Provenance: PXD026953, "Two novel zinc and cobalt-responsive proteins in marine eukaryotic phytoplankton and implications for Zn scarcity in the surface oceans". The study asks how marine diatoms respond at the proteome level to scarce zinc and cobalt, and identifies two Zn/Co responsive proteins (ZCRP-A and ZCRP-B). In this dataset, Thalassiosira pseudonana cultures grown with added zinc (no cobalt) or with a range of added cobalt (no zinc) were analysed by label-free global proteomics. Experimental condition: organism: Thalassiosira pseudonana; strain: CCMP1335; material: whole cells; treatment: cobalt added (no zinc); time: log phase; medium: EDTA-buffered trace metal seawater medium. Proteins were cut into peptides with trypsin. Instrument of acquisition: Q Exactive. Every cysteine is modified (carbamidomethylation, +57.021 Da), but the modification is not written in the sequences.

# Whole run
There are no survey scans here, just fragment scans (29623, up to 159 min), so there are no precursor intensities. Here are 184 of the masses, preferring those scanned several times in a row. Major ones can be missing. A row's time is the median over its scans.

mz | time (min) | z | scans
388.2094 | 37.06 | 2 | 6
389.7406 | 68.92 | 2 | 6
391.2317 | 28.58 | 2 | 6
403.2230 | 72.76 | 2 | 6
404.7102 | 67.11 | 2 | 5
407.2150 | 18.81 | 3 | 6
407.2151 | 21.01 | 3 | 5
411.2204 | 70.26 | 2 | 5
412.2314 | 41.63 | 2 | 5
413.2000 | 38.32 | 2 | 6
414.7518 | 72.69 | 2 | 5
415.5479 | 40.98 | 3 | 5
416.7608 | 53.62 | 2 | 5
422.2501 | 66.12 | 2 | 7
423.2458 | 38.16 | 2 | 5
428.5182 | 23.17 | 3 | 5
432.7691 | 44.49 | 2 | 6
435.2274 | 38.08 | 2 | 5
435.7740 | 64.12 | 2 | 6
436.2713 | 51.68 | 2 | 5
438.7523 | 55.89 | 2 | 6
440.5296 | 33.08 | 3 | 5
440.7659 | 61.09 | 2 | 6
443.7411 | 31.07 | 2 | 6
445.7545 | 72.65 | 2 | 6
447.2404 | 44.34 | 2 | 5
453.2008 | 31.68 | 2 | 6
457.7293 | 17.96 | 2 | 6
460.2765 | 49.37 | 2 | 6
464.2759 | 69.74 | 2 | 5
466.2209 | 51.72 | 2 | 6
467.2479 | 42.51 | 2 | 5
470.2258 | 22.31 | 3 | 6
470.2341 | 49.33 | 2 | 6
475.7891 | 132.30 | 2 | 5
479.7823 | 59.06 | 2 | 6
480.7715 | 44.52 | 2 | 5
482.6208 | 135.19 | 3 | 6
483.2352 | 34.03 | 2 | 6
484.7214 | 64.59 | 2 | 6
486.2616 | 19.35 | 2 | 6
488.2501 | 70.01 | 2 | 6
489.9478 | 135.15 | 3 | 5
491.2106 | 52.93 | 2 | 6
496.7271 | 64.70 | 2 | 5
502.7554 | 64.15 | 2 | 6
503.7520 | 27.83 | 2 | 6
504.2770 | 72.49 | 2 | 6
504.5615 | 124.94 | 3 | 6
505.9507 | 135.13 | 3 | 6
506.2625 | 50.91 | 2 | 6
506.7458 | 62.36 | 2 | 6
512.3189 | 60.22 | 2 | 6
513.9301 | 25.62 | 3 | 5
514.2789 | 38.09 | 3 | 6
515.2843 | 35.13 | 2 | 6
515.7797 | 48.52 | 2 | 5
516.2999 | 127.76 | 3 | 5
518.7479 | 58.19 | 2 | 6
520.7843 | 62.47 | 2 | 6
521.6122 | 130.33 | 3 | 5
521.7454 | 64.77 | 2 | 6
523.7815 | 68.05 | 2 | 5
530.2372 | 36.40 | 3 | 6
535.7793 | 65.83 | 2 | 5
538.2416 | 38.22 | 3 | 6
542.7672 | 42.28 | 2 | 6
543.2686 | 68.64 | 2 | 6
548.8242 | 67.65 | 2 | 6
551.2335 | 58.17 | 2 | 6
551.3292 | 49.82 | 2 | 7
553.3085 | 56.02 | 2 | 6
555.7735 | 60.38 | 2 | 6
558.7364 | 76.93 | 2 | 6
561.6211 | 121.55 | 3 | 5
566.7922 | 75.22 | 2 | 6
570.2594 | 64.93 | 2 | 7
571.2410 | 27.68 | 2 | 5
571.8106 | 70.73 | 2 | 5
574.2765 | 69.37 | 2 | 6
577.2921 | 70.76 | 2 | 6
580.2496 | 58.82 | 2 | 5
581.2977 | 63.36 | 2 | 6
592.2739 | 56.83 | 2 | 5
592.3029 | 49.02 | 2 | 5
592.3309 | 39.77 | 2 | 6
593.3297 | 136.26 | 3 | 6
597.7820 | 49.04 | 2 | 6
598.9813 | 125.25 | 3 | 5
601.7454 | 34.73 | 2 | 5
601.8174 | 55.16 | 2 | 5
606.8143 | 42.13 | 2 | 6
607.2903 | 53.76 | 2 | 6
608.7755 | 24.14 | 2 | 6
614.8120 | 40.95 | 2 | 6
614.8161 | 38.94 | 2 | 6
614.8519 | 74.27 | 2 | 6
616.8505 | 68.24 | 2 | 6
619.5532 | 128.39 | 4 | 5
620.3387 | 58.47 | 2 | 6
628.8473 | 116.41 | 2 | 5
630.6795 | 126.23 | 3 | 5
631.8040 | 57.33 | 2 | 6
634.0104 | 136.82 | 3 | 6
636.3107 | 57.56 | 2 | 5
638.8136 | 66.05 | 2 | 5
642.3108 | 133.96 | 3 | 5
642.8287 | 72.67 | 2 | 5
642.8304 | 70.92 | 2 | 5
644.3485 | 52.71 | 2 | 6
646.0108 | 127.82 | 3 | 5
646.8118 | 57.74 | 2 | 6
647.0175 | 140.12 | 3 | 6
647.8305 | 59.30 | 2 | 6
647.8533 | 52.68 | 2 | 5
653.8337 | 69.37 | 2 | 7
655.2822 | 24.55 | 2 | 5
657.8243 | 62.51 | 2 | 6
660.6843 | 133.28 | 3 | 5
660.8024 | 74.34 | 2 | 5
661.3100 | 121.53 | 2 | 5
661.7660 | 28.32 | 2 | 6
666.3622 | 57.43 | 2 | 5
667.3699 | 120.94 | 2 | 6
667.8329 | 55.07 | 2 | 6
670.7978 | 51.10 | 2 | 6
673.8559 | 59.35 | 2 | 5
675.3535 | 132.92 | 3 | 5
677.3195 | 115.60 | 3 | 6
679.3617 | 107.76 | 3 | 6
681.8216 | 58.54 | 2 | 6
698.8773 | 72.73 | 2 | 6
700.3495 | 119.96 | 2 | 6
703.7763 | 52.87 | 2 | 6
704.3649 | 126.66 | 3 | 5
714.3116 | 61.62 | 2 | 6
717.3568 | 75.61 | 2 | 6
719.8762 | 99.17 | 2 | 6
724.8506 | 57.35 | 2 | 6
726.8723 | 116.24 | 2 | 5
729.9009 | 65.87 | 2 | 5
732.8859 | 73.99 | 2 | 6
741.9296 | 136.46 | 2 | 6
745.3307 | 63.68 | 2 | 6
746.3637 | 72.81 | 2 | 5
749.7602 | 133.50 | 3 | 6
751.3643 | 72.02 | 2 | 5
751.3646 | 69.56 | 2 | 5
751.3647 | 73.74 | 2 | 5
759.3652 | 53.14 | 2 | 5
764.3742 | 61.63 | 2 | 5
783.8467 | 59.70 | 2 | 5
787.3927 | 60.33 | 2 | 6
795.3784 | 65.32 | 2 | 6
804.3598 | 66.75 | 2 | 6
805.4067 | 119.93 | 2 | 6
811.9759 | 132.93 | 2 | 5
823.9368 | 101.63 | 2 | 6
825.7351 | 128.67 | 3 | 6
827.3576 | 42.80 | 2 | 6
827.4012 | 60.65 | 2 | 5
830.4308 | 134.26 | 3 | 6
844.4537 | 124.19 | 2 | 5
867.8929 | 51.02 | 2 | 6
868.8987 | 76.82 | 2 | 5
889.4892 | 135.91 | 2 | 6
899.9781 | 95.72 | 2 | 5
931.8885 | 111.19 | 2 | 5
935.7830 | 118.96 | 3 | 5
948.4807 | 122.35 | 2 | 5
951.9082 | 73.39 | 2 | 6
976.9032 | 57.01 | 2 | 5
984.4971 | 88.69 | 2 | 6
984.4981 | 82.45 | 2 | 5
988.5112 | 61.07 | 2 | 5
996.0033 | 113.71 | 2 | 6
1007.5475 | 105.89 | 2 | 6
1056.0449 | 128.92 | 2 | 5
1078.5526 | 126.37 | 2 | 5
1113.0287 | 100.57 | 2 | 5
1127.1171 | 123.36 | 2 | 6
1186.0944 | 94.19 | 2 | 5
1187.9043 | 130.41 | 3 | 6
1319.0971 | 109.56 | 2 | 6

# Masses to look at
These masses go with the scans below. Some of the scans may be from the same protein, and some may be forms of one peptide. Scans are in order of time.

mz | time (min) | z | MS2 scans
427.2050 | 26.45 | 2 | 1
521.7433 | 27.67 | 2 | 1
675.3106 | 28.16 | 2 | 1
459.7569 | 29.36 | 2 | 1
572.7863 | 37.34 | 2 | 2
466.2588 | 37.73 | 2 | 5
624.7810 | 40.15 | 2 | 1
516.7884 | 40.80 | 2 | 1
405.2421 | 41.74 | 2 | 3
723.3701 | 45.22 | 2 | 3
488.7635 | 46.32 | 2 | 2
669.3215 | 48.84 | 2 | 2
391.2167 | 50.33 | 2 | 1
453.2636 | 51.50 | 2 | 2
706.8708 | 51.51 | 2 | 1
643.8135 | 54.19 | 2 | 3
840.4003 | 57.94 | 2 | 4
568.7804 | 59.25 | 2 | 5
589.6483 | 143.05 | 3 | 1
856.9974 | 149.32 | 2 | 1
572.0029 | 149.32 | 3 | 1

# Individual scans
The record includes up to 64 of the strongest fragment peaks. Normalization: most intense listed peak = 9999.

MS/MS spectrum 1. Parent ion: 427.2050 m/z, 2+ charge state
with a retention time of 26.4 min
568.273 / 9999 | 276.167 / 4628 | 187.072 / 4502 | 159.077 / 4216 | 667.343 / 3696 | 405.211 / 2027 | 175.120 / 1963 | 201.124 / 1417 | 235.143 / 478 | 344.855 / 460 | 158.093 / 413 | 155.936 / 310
Call: DAVYETR (very strong, 99%)
Fragment assignments:
158.093 y1-17
159.077 a2
175.120 y1
187.072 b2
276.167 y2
405.211 y3
568.273 y4
667.343 y5

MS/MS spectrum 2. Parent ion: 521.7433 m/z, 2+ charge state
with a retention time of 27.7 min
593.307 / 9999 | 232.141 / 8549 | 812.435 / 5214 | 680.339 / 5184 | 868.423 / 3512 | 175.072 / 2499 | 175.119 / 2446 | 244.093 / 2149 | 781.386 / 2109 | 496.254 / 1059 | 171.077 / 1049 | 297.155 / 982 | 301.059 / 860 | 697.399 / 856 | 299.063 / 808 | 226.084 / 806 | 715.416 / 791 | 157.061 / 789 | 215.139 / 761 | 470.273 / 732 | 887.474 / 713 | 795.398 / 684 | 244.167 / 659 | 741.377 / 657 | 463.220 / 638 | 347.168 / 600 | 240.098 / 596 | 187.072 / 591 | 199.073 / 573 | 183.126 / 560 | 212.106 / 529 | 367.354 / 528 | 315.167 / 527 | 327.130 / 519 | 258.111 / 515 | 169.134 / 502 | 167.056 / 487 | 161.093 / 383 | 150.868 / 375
Call: SSSTSPSSFR (very strong, 99%)
Fragment assignments:
157.061 b2-18
175.072 b2
175.119 y1
244.093 b3-18
297.155 y5^2
496.254 y4
593.307 y5
680.339 y6
781.386 y7
868.423 y8

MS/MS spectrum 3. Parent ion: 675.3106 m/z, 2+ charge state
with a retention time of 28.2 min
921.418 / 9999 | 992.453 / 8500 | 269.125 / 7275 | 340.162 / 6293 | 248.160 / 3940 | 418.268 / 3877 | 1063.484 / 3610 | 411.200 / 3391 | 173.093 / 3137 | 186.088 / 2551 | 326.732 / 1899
Call: GGATAASADDDGITK (strong, 90%)
Fragment assignments:
173.093 int AT
186.088 b3
248.160 y2
269.125 b4-18
340.162 b5-18
411.200 b6-18
418.268 y4
921.418 y9
992.453 y10
1063.484 y11

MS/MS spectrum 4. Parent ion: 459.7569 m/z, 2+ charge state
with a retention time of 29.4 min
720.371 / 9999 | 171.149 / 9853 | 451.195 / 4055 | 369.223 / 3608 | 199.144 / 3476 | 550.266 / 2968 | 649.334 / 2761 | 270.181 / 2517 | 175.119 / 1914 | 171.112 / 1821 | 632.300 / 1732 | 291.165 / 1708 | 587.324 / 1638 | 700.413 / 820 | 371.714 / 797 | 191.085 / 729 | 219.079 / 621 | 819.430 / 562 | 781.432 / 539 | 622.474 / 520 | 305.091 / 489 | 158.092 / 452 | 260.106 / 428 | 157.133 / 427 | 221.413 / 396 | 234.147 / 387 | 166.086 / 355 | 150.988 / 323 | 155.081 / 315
Call: VVAVVCGSK (very strong, 99%)
Fragment assignments:
171.112 int VA
171.149 a2
199.144 b2
234.147 y2
260.106 int VC
270.181 b3
291.165 y3
305.091 int CGS
451.195 y4
550.266 y5
649.334 y6
720.371 y7

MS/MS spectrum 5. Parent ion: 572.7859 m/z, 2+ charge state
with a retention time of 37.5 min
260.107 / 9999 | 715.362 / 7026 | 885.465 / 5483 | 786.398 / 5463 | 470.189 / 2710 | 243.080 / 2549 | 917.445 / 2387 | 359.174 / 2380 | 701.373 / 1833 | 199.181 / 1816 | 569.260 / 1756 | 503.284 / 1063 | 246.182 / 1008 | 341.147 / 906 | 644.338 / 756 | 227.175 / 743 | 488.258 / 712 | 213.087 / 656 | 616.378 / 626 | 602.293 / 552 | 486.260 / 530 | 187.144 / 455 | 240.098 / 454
Call: MQVAPDQEVK (very strong, 99%)
Fragment assignments:
213.087 int PD
243.080 b2-17
246.182 y2
260.107 b2
341.147 int PDQ
359.174 b3
470.189 int PDQE
486.260 y4-17
503.284 y4
569.260 int PDQEV
715.362 y6
786.398 y7
885.465 y8

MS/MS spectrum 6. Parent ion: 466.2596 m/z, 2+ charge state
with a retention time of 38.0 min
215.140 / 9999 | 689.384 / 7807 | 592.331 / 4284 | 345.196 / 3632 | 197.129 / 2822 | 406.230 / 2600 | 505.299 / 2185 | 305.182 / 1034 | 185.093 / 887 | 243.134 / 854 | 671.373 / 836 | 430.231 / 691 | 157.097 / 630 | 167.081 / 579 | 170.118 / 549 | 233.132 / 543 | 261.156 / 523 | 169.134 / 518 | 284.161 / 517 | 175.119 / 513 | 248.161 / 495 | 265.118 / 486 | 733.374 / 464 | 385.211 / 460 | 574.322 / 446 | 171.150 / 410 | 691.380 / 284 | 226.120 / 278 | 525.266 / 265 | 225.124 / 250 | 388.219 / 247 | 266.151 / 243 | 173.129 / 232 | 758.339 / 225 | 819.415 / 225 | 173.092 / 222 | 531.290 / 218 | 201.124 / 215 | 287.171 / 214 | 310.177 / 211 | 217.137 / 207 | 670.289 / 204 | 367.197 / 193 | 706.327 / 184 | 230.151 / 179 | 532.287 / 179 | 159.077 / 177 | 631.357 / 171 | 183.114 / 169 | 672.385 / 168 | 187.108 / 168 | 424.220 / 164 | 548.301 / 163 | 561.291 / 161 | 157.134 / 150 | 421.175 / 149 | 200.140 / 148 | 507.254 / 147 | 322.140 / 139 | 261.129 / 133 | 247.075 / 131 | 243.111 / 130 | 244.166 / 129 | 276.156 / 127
Call: EIPSVTGTK (very strong, 99%)
Fragment assignments:
157.097 int PS-28
159.077 int TG
167.081 int PS-18
173.129 int VT-28
183.114 int VT-18
185.093 int PS
187.108 int SV
201.124 int VT
215.140 a2
225.124 b2-18
230.151 y2-18
243.134 b2
248.161 y2
266.151 int PSV-18
284.161 int PSV
287.171 y3-18
305.182 y3
345.196 y7^2
385.211 int PSVT
388.219 y4-18
406.230 y4
505.299 y5
574.322 y6-18
592.331 y6
671.373 y7-18
689.384 y7

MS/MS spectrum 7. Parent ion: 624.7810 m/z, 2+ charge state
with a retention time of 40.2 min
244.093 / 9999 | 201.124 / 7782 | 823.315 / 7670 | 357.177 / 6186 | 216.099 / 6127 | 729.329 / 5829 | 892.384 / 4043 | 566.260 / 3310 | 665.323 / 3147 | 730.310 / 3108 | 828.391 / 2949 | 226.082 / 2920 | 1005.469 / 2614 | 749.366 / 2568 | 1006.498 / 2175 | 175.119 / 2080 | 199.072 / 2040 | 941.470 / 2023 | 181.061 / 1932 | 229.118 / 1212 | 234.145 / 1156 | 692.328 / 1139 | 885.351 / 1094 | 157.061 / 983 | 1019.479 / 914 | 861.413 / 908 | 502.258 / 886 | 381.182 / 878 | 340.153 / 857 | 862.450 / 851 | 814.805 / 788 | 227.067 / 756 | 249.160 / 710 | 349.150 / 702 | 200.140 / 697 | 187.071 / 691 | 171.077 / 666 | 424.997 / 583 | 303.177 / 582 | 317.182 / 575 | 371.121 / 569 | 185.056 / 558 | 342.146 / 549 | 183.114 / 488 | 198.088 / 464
Call: NELYYGQM[+15.9949]SK (very strong, 99%)
Fragment assignments:
216.099 a2
226.082 b2-18
227.067 b2-17
234.145 y2
244.093 b2
317.182 y3-64
340.153 b3-17
349.150 int YGQ
357.177 b3
381.182 y3
566.260 y5
665.323 y6-64
729.329 y6
828.391 y7-64
892.384 y7
941.470 y8-64
1005.469 y8

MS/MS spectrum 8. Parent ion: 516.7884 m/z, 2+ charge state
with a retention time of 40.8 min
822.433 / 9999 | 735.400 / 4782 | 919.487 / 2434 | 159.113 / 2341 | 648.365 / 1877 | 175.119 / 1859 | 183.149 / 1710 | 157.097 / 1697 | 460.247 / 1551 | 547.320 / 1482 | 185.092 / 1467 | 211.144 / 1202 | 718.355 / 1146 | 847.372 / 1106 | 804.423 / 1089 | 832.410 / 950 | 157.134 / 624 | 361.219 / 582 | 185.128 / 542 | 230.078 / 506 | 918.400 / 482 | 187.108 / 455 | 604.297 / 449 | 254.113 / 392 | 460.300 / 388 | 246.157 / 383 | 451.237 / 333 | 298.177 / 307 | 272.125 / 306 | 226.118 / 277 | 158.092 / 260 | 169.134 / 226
Call: LPSSTSVSVR (very strong, 99%)
Fragment assignments:
157.097 int PS-28
158.092 y1-17
159.113 int SV-28
175.119 y1
183.149 a2
185.092 int PS
187.108 int SV
211.144 b2
254.113 int PSS-18
272.125 int PSS
298.177 b3
361.219 y3
451.237 y9-18^2
460.247 y9^2
547.320 y5
648.365 y6
735.400 y7
804.423 y8-18
822.433 y8
919.487 y9

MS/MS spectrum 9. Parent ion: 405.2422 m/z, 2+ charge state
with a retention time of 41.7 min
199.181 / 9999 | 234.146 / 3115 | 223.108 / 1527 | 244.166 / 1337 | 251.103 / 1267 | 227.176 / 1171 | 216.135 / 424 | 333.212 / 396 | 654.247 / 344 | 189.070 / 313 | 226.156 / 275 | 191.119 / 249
Call: LISYVSK (very weak, 35%); alternatively another sequence or form (moderate, 65%)
Fragment assignments:
199.181 a2
216.135 y2-18
223.108 int SY-28
227.176 b2
234.146 y2
251.103 int SY
333.212 y3

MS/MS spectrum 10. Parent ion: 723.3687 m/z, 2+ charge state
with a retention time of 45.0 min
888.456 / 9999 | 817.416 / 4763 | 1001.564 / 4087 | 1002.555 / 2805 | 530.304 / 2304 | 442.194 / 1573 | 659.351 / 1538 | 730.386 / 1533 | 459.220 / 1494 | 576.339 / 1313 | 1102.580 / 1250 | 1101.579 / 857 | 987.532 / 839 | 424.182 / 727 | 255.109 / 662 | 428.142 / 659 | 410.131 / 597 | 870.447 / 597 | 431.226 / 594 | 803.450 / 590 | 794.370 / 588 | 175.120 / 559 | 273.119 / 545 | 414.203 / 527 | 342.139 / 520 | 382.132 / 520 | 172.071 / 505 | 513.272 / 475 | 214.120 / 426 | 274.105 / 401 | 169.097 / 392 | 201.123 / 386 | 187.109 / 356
Call: VSGTNVASAEGANLR (very strong, 99%)
Fragment assignments:
169.097 b2-18
175.120 y1
187.109 b2
214.120 int NV
255.109 int GTN-18
273.119 int GTN
431.226 a5
442.194 b5-17
459.220 b5
513.272 y5-17
530.304 y5
659.351 y6
730.386 y7
817.416 y8
870.447 y9-18
888.456 y9
987.532 y10
1101.579 y11

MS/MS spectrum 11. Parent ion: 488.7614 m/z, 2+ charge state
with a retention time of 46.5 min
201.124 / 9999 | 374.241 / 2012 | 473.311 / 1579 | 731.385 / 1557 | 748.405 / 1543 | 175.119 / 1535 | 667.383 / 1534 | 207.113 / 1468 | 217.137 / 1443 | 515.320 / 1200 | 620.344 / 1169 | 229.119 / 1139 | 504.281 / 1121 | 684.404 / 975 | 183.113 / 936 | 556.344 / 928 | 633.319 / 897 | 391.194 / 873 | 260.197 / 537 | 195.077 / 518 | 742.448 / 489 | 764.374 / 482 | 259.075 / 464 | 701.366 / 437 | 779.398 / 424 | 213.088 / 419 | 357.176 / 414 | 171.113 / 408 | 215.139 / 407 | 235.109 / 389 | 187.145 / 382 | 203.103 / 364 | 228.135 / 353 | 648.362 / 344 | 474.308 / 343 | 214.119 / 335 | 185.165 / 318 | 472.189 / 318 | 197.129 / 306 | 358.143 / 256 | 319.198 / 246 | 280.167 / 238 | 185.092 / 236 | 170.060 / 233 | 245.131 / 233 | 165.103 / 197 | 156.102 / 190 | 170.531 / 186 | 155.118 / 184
Call: DLQM[+15.9949]VNIK (very strong, 99%)
Fragment assignments:
201.124 a2
214.119 int VN
228.135 int NI
229.119 b2
260.197 y2
357.176 b3
374.241 y3
473.311 y4
556.344 y5-64
620.344 y5
684.404 y6-64
731.385 y6-17
748.405 y6

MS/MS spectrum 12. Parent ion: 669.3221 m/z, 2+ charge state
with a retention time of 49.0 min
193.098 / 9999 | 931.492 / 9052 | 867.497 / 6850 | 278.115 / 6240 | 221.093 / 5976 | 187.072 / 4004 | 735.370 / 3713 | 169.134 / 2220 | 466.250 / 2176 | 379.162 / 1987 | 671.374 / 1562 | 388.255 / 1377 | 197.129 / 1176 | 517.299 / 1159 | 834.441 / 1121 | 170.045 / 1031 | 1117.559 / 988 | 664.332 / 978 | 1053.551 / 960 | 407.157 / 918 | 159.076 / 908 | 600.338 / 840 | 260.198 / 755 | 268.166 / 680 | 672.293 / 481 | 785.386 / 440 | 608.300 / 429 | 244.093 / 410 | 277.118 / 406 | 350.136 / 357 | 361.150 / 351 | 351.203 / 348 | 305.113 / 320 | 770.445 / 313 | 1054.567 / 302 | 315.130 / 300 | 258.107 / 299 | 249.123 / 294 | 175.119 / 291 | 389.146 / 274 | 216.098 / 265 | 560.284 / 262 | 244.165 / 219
Call: GYGEPVAM[+15.9949]EGALK (very strong, 99%)
Fragment assignments:
159.076 int GE-28
169.134 int PV-28
187.072 int GE
193.098 a2
197.129 int PV
221.093 b2
258.107 int EGA
260.198 y2
268.166 int PVA
278.115 b3
350.136 int YGE
379.162 a4
388.255 y4
389.146 b4-18
407.157 b4
466.250 y9^2
517.299 y5
600.338 y6-64
664.332 y6
671.374 y7-64
735.370 y7
770.445 y8-64
834.441 y8
867.497 y9-64
931.492 y9
1117.559 y11

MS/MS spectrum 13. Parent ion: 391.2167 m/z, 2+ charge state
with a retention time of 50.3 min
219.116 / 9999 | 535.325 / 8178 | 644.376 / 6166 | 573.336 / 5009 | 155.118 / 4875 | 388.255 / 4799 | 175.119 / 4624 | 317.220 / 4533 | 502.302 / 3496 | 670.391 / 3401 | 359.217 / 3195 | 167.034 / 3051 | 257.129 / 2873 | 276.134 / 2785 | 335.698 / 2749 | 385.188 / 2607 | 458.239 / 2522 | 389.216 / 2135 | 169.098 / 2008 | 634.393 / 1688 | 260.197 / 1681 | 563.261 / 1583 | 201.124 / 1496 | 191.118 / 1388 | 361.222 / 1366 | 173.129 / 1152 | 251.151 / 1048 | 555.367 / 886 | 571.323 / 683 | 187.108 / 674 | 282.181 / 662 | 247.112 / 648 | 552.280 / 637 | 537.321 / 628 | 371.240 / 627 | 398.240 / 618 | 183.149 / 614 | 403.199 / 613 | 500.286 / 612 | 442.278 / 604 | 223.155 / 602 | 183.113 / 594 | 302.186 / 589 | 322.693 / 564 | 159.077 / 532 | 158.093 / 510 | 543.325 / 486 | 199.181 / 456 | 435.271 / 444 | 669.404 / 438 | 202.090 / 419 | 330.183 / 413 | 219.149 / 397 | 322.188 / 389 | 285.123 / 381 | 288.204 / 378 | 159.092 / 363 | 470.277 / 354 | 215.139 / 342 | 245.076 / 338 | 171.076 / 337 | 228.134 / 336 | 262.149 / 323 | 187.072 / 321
Call: M[+15.9949]VFAGIK (moderate, 80%); alternatively another sequence or form (very weak, 20%)
Fragment assignments:
183.113 b2-64
219.116 a2
247.112 b2
260.197 y2
276.134 int FAG
317.220 y3
330.183 b3-64
359.217 precursor-64^2
388.255 y4
458.239 b5-64
535.325 y5
571.323 b6-64
634.393 y6

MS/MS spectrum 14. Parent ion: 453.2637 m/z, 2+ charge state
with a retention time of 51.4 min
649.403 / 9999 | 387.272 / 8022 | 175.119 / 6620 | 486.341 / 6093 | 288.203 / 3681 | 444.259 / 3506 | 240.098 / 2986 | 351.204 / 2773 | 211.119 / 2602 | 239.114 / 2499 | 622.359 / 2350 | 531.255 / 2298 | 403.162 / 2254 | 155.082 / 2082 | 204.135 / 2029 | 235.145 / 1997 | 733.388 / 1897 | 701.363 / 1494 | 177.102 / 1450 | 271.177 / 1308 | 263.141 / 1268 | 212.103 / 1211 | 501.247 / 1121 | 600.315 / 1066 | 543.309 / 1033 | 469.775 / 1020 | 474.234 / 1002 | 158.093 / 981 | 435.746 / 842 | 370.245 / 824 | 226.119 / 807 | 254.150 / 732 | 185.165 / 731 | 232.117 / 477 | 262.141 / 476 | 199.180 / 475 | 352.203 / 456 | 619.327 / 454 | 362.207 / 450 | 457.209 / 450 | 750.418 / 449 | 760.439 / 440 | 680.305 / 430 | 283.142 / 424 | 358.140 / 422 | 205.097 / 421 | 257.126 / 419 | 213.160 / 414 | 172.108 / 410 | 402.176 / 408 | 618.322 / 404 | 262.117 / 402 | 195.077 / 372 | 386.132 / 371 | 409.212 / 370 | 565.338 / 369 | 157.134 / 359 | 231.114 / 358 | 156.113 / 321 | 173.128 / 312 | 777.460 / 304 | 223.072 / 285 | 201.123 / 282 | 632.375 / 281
Call: QQYVVLR (very strong, 99%)
Fragment assignments:
158.093 y1-17
175.119 y1
185.165 int VL-28
213.160 int VL
235.145 int YV-28
239.114 b2-18
240.098 b2-17
257.126 b2
263.141 int YV
271.177 y2-17
288.203 y2
362.207 int YVV
370.245 y3-17
387.272 y3
402.176 b3-18
403.162 b3-17
444.259 precursor-18^2
486.341 y4
501.247 b4-18
600.315 b5-18
618.322 b5
632.375 y5-17
649.403 y5
760.439 y6-17
777.460 y6

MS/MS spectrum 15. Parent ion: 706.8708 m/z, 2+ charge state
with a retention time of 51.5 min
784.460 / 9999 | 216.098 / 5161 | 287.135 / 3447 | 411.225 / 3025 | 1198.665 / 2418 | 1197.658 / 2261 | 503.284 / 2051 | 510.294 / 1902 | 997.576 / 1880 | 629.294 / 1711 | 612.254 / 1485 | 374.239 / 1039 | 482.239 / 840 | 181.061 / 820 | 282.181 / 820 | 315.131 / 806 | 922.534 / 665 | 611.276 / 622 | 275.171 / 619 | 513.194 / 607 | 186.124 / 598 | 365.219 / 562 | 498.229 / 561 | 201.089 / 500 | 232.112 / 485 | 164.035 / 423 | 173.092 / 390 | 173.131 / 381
Call: SQAENVPAIEVQK (very strong, 99%)
Fragment assignments:
173.092 int AE-28
201.089 int AE
216.098 b2
275.171 y2
282.181 int PAI
287.135 b3
315.131 int AEN
374.239 y3
411.225 int PAIE
503.284 y4
510.294 int PAIEV
513.194 b5-17
611.276 b6-18
612.254 b6-17
629.294 b6
784.460 y7
997.576 y9
1197.658 y11
1198.665 y11+i

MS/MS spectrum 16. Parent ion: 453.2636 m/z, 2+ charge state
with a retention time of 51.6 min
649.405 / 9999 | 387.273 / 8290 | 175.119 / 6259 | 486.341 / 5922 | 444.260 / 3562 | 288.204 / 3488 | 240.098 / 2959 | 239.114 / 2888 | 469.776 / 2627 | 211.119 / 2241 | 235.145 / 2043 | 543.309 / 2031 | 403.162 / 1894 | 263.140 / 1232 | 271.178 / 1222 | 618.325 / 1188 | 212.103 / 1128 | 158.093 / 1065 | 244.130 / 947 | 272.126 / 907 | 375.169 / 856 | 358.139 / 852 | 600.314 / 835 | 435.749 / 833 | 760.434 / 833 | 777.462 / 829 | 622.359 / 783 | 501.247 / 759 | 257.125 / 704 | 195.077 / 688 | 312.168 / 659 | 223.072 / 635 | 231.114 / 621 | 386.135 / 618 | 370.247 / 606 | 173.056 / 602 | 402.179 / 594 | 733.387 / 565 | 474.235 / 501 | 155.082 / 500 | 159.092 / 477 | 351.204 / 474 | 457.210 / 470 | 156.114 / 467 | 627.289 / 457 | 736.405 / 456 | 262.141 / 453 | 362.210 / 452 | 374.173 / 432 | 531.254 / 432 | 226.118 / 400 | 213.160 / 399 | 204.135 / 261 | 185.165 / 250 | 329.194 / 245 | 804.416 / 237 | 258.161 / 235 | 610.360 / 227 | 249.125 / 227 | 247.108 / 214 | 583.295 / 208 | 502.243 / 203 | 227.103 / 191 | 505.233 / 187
The same precursor as scan 14 and at about the same time. Recurring here: scan 14's b2, b5, y1, y2, y3, y4, y5 and y6.
Call: QQYVVLR (very strong, 99%)
Fragment assignments:
158.093 y1-17
175.119 y1
185.165 int VL-28
213.160 int VL
235.145 int YV-28
239.114 b2-18
240.098 b2-17
257.125 b2
263.140 int YV
271.178 y2-17
288.204 y2
362.210 int YVV
370.247 y3-17
387.273 y3
402.179 b3-18
403.162 b3-17
444.260 precursor-18^2
486.341 y4
501.247 b4-18
600.314 b5-18
618.325 b5
649.405 y5
760.434 y6-17
777.462 y6

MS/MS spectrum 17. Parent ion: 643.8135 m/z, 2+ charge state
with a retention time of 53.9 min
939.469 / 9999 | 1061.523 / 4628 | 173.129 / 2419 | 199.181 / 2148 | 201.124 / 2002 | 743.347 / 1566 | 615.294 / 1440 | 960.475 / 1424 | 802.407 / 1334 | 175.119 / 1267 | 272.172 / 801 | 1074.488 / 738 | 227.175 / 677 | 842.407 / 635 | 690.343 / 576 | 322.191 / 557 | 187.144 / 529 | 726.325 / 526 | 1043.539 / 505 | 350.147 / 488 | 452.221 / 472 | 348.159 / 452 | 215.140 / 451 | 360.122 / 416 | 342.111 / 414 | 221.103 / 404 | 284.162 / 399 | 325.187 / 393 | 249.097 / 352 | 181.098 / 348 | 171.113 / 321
Call: SLM[+15.9949]PVQYYNR (very strong, 99%)
Fragment assignments:
173.129 a2
175.119 y1
201.124 b2
284.162 b3-64
325.187 int PVQ
348.159 b3
452.221 y3
615.294 y4
726.325 y5-17
743.347 y5
939.469 y7

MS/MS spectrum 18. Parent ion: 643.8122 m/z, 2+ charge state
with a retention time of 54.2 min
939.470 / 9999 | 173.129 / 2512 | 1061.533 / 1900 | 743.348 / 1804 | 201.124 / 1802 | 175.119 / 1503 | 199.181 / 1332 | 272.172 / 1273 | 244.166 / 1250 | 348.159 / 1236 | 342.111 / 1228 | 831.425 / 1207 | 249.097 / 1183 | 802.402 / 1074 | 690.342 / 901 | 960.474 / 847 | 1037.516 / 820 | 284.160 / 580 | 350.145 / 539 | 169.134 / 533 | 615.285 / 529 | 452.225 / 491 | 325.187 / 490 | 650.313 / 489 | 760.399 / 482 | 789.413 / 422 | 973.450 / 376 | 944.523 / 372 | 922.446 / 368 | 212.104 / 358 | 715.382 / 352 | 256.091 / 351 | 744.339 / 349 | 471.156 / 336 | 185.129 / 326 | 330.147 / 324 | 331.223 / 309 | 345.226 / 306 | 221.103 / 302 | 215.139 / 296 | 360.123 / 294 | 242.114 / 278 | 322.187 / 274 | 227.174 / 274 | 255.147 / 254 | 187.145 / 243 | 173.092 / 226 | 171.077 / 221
Same precursor as scan 17 and at about the same time. The peaks in common include scan 17's b2, b3, y1, y3, y4, y5 and y7.
Call: SLM[+15.9949]PVQYYNR (very strong, 99%)
Fragment assignments:
173.129 a2
175.119 y1
201.124 b2
284.160 b3-64
325.187 int PVQ
330.147 b3-18
348.159 b3
452.225 y3
615.285 y4
743.348 y5
922.446 y7-17
939.470 y7

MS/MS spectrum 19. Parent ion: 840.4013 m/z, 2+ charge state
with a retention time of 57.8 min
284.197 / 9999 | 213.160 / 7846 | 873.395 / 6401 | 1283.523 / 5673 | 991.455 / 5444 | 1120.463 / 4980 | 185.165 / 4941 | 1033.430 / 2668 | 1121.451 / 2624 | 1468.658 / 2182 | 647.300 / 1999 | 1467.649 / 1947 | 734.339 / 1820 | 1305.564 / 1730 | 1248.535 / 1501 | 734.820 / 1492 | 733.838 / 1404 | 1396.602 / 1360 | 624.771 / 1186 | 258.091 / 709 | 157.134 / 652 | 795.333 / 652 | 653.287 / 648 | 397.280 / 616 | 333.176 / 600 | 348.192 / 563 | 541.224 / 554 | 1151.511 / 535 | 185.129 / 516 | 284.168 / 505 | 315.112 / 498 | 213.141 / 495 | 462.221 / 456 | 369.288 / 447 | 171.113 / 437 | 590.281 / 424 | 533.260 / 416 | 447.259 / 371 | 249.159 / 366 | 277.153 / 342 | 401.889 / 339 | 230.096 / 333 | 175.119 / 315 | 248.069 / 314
Call: IVAIYSCPEGGAEGEK (very strong, 99%)
Fragment assignments:
157.134 int AI-28
171.113 int VA
185.129 int AI
185.165 a2
213.160 b2
230.096 int CP-28
248.069 int SC
249.159 int IY-28
258.091 int CP
277.153 int IY
284.197 b3
333.176 y3
348.192 int AIY
369.288 a4
397.280 b4
447.259 int VAIY
462.221 y4
533.260 y5
541.224 int PEGGAE
590.281 y6
647.300 y7
873.395 y9
1033.430 y10
1120.463 y11
1283.523 y12
1396.602 y13
1467.649 y14
1468.658 y14+i
Another precursor seems to contribute: IVYGPCPVCETETR/2 at m/z 840.89, with y1 175.119, y6 795.333, y8 991.455, y10 1248.535, y11 1305.564

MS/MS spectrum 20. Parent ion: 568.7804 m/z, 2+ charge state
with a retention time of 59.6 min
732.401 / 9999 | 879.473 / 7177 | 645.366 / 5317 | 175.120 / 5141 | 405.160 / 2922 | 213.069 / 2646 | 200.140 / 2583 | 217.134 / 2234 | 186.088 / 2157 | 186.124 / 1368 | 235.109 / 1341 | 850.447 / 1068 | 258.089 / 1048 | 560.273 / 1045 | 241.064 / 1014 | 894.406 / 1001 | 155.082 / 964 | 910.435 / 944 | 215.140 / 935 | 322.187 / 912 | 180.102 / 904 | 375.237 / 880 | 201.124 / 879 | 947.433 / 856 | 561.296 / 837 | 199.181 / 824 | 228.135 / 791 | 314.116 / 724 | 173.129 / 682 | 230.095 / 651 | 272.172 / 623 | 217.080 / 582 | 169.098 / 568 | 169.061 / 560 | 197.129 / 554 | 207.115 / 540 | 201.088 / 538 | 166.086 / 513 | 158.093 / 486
Call: CPFSGNVSIR (very strong, 99%)
Fragment assignments:
158.093 y1-17
173.129 int SI-28
175.120 y1
201.124 int SI
207.115 int FS-28
230.095 a2
235.109 int FS
258.089 b2
375.237 y3
405.160 b3
560.273 precursor-17^2
645.366 y6
732.401 y7
879.473 y8

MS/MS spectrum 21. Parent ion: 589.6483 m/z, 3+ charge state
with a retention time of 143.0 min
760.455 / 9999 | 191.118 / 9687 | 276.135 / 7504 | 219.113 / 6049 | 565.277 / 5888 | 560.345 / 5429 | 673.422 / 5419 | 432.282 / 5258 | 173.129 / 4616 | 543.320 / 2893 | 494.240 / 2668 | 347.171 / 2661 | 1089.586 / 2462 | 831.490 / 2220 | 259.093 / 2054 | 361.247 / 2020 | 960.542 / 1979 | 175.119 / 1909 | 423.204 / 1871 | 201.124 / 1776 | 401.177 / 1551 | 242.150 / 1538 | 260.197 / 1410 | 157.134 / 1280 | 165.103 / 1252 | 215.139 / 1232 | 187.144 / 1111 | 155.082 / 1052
Call: AFFQAIEEASLQATLK (very strong, 99%)
Fragment assignments:
173.129 int SL-28
187.144 int TL-28
191.118 a2
201.124 int SL
215.139 int TL
219.113 b2
242.150 int LQ
259.093 int EE
260.197 y2
276.135 int FQ
347.171 int FQA
361.247 y3
423.204 int FFQ
432.282 y4
494.240 b4
543.320 y5-17
560.345 y5
565.277 b5
673.422 y6
760.455 y7
831.490 y8
960.542 y9
1089.586 y10

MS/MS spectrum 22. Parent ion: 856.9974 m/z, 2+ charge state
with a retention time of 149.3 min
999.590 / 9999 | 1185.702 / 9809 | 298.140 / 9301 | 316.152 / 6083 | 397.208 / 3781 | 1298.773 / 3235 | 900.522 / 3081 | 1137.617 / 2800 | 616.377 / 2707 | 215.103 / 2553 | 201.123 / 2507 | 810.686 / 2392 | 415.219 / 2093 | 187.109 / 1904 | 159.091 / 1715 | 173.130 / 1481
Call: DVTVLSVVNAVGSLIAR (strong, 90%)
Fragment assignments:
173.130 int VT-28
187.109 a2
201.123 int VT
215.103 b2
298.140 b3-18
316.152 b3
397.208 b4-18
415.219 b4
616.377 y6
900.522 y9
999.590 y10
1137.617 b12-17
1185.702 y12
1298.773 y13

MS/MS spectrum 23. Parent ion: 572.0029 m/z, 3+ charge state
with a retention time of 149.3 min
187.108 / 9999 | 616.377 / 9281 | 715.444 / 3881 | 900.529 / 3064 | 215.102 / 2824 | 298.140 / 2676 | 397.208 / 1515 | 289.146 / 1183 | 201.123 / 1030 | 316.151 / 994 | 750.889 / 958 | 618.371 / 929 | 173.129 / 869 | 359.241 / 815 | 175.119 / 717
Call: DVTVLSVVNAVGSLIAR as its M+1 isotope (strong, 90%)
Fragment assignments:
173.129 int VT-28
175.119 y1
187.108 a2
201.123 int VT
215.102 b2
298.140 b3-18
316.151 b3
359.241 y3
397.208 b4-18
616.377 y6
715.444 y7
900.529 y9

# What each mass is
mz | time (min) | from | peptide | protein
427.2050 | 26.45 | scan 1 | DAVYETR | Spermidine synthase (B8BUZ5)
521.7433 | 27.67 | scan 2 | SSSTSPSSFR | uracil phosphoribosyltransferase (B8CAC1)
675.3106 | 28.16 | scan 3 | GGATAASADDDGITK | Uncharacterized protein (B8C2D6)
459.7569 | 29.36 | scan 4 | VVAVVCGSK | Spermidine synthase (B8BUZ5)
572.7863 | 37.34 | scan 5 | MQVAPDQEVK | Glutamine--fructose-6-phosphate aminotransferase [isomerizing] (B8BVN5)
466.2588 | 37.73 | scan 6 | EIPSVTGTK | Prohibitin (B8C0Q3)
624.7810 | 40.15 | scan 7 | NELYYGQM[+15.9949]SK | Spermidine synthase (B8BUZ5)
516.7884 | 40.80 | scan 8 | LPSSTSVSVR | Spermidine synthase (B8BUZ5)
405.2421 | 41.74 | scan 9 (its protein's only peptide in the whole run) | LISYVSK (only a guess) | cob, if the peptide is right (rests on one peptide)
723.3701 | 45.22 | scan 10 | VSGTNVASAEGANLR | Glutamine--fructose-6-phosphate aminotransferase [isomerizing] (B8BVN5)
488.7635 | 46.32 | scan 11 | DLQM[+15.9949]VNIK | Prohibitin (B8C0Q3)
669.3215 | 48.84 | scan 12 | GYGEPVAM[+15.9949]EGALK | Glutamine--fructose-6-phosphate aminotransferase [isomerizing] (B8BVN5)
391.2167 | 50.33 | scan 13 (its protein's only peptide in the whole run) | M[+15.9949]VFAGIK (uncertain) | Cytochrome c domain-containing protein (B8C6T1), if the peptide is right (rests on one peptide)
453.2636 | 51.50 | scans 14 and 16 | QQYVVLR | Prohibitin (B8C0Q3)
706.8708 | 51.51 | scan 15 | SQAENVPAIEVQK | Uncharacterized protein (B8C5I7)
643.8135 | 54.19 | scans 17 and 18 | SLM[+15.9949]PVQYYNR | uracil phosphoribosyltransferase (B8CAC1)
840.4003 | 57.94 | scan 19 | IVAIYSCPEGGAEGEK | Spermidine synthase (B8BUZ5)
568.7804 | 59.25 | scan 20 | CPFSGNVSIR | RS11
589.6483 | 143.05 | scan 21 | AFFQAIEEASLQATLK | Uncharacterized protein (B8BSY9)
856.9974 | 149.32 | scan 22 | DVTVLSVVNAVGSLIAR | Glutamine--fructose-6-phosphate aminotransferase [isomerizing] (B8BVN5)
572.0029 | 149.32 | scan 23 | DVTVLSVVNAVGSLIAR as its M+1 isotope | Glutamine--fructose-6-phosphate aminotransferase [isomerizing] (B8BVN5)

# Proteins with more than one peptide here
- Scans 1, 4, 7, 8 and 19: 5 peptides of Spermidine synthase (THAPSDRAFT_21371, B8BUZ5, Thalassiosira pseudonana). These scans cover residues 104-110, 275-284, 563-571, 590-605 and 895-904 of its 970 residues.
- Scans 2, 17 and 18: 2 peptides of uracil phosphoribosyltransferase (THAPSDRAFT_24488, B8CAC1, Thalassiosira pseudonana). These scans cover residues 59-68 and 150-159 of its 275 residues.
- Scans 5, 10, 12, 22 and 23: 4 peptides of Glutamine--fructose-6-phosphate aminotransferase [isomerizing] (THAPSDRAFT_39696, B8BVN5, Thalassiosira pseudonana). These scans cover residues 231-240, 370-386, 429-443 and 482-494 of its 622 residues.
- Scans 6, 11, 14 and 16: 3 peptides of Prohibitin (THAPSDRAFT_26224, B8C0Q3, Thalassiosira pseudonana). These scans cover residues 75-91 and 196-202 of its 284 residues.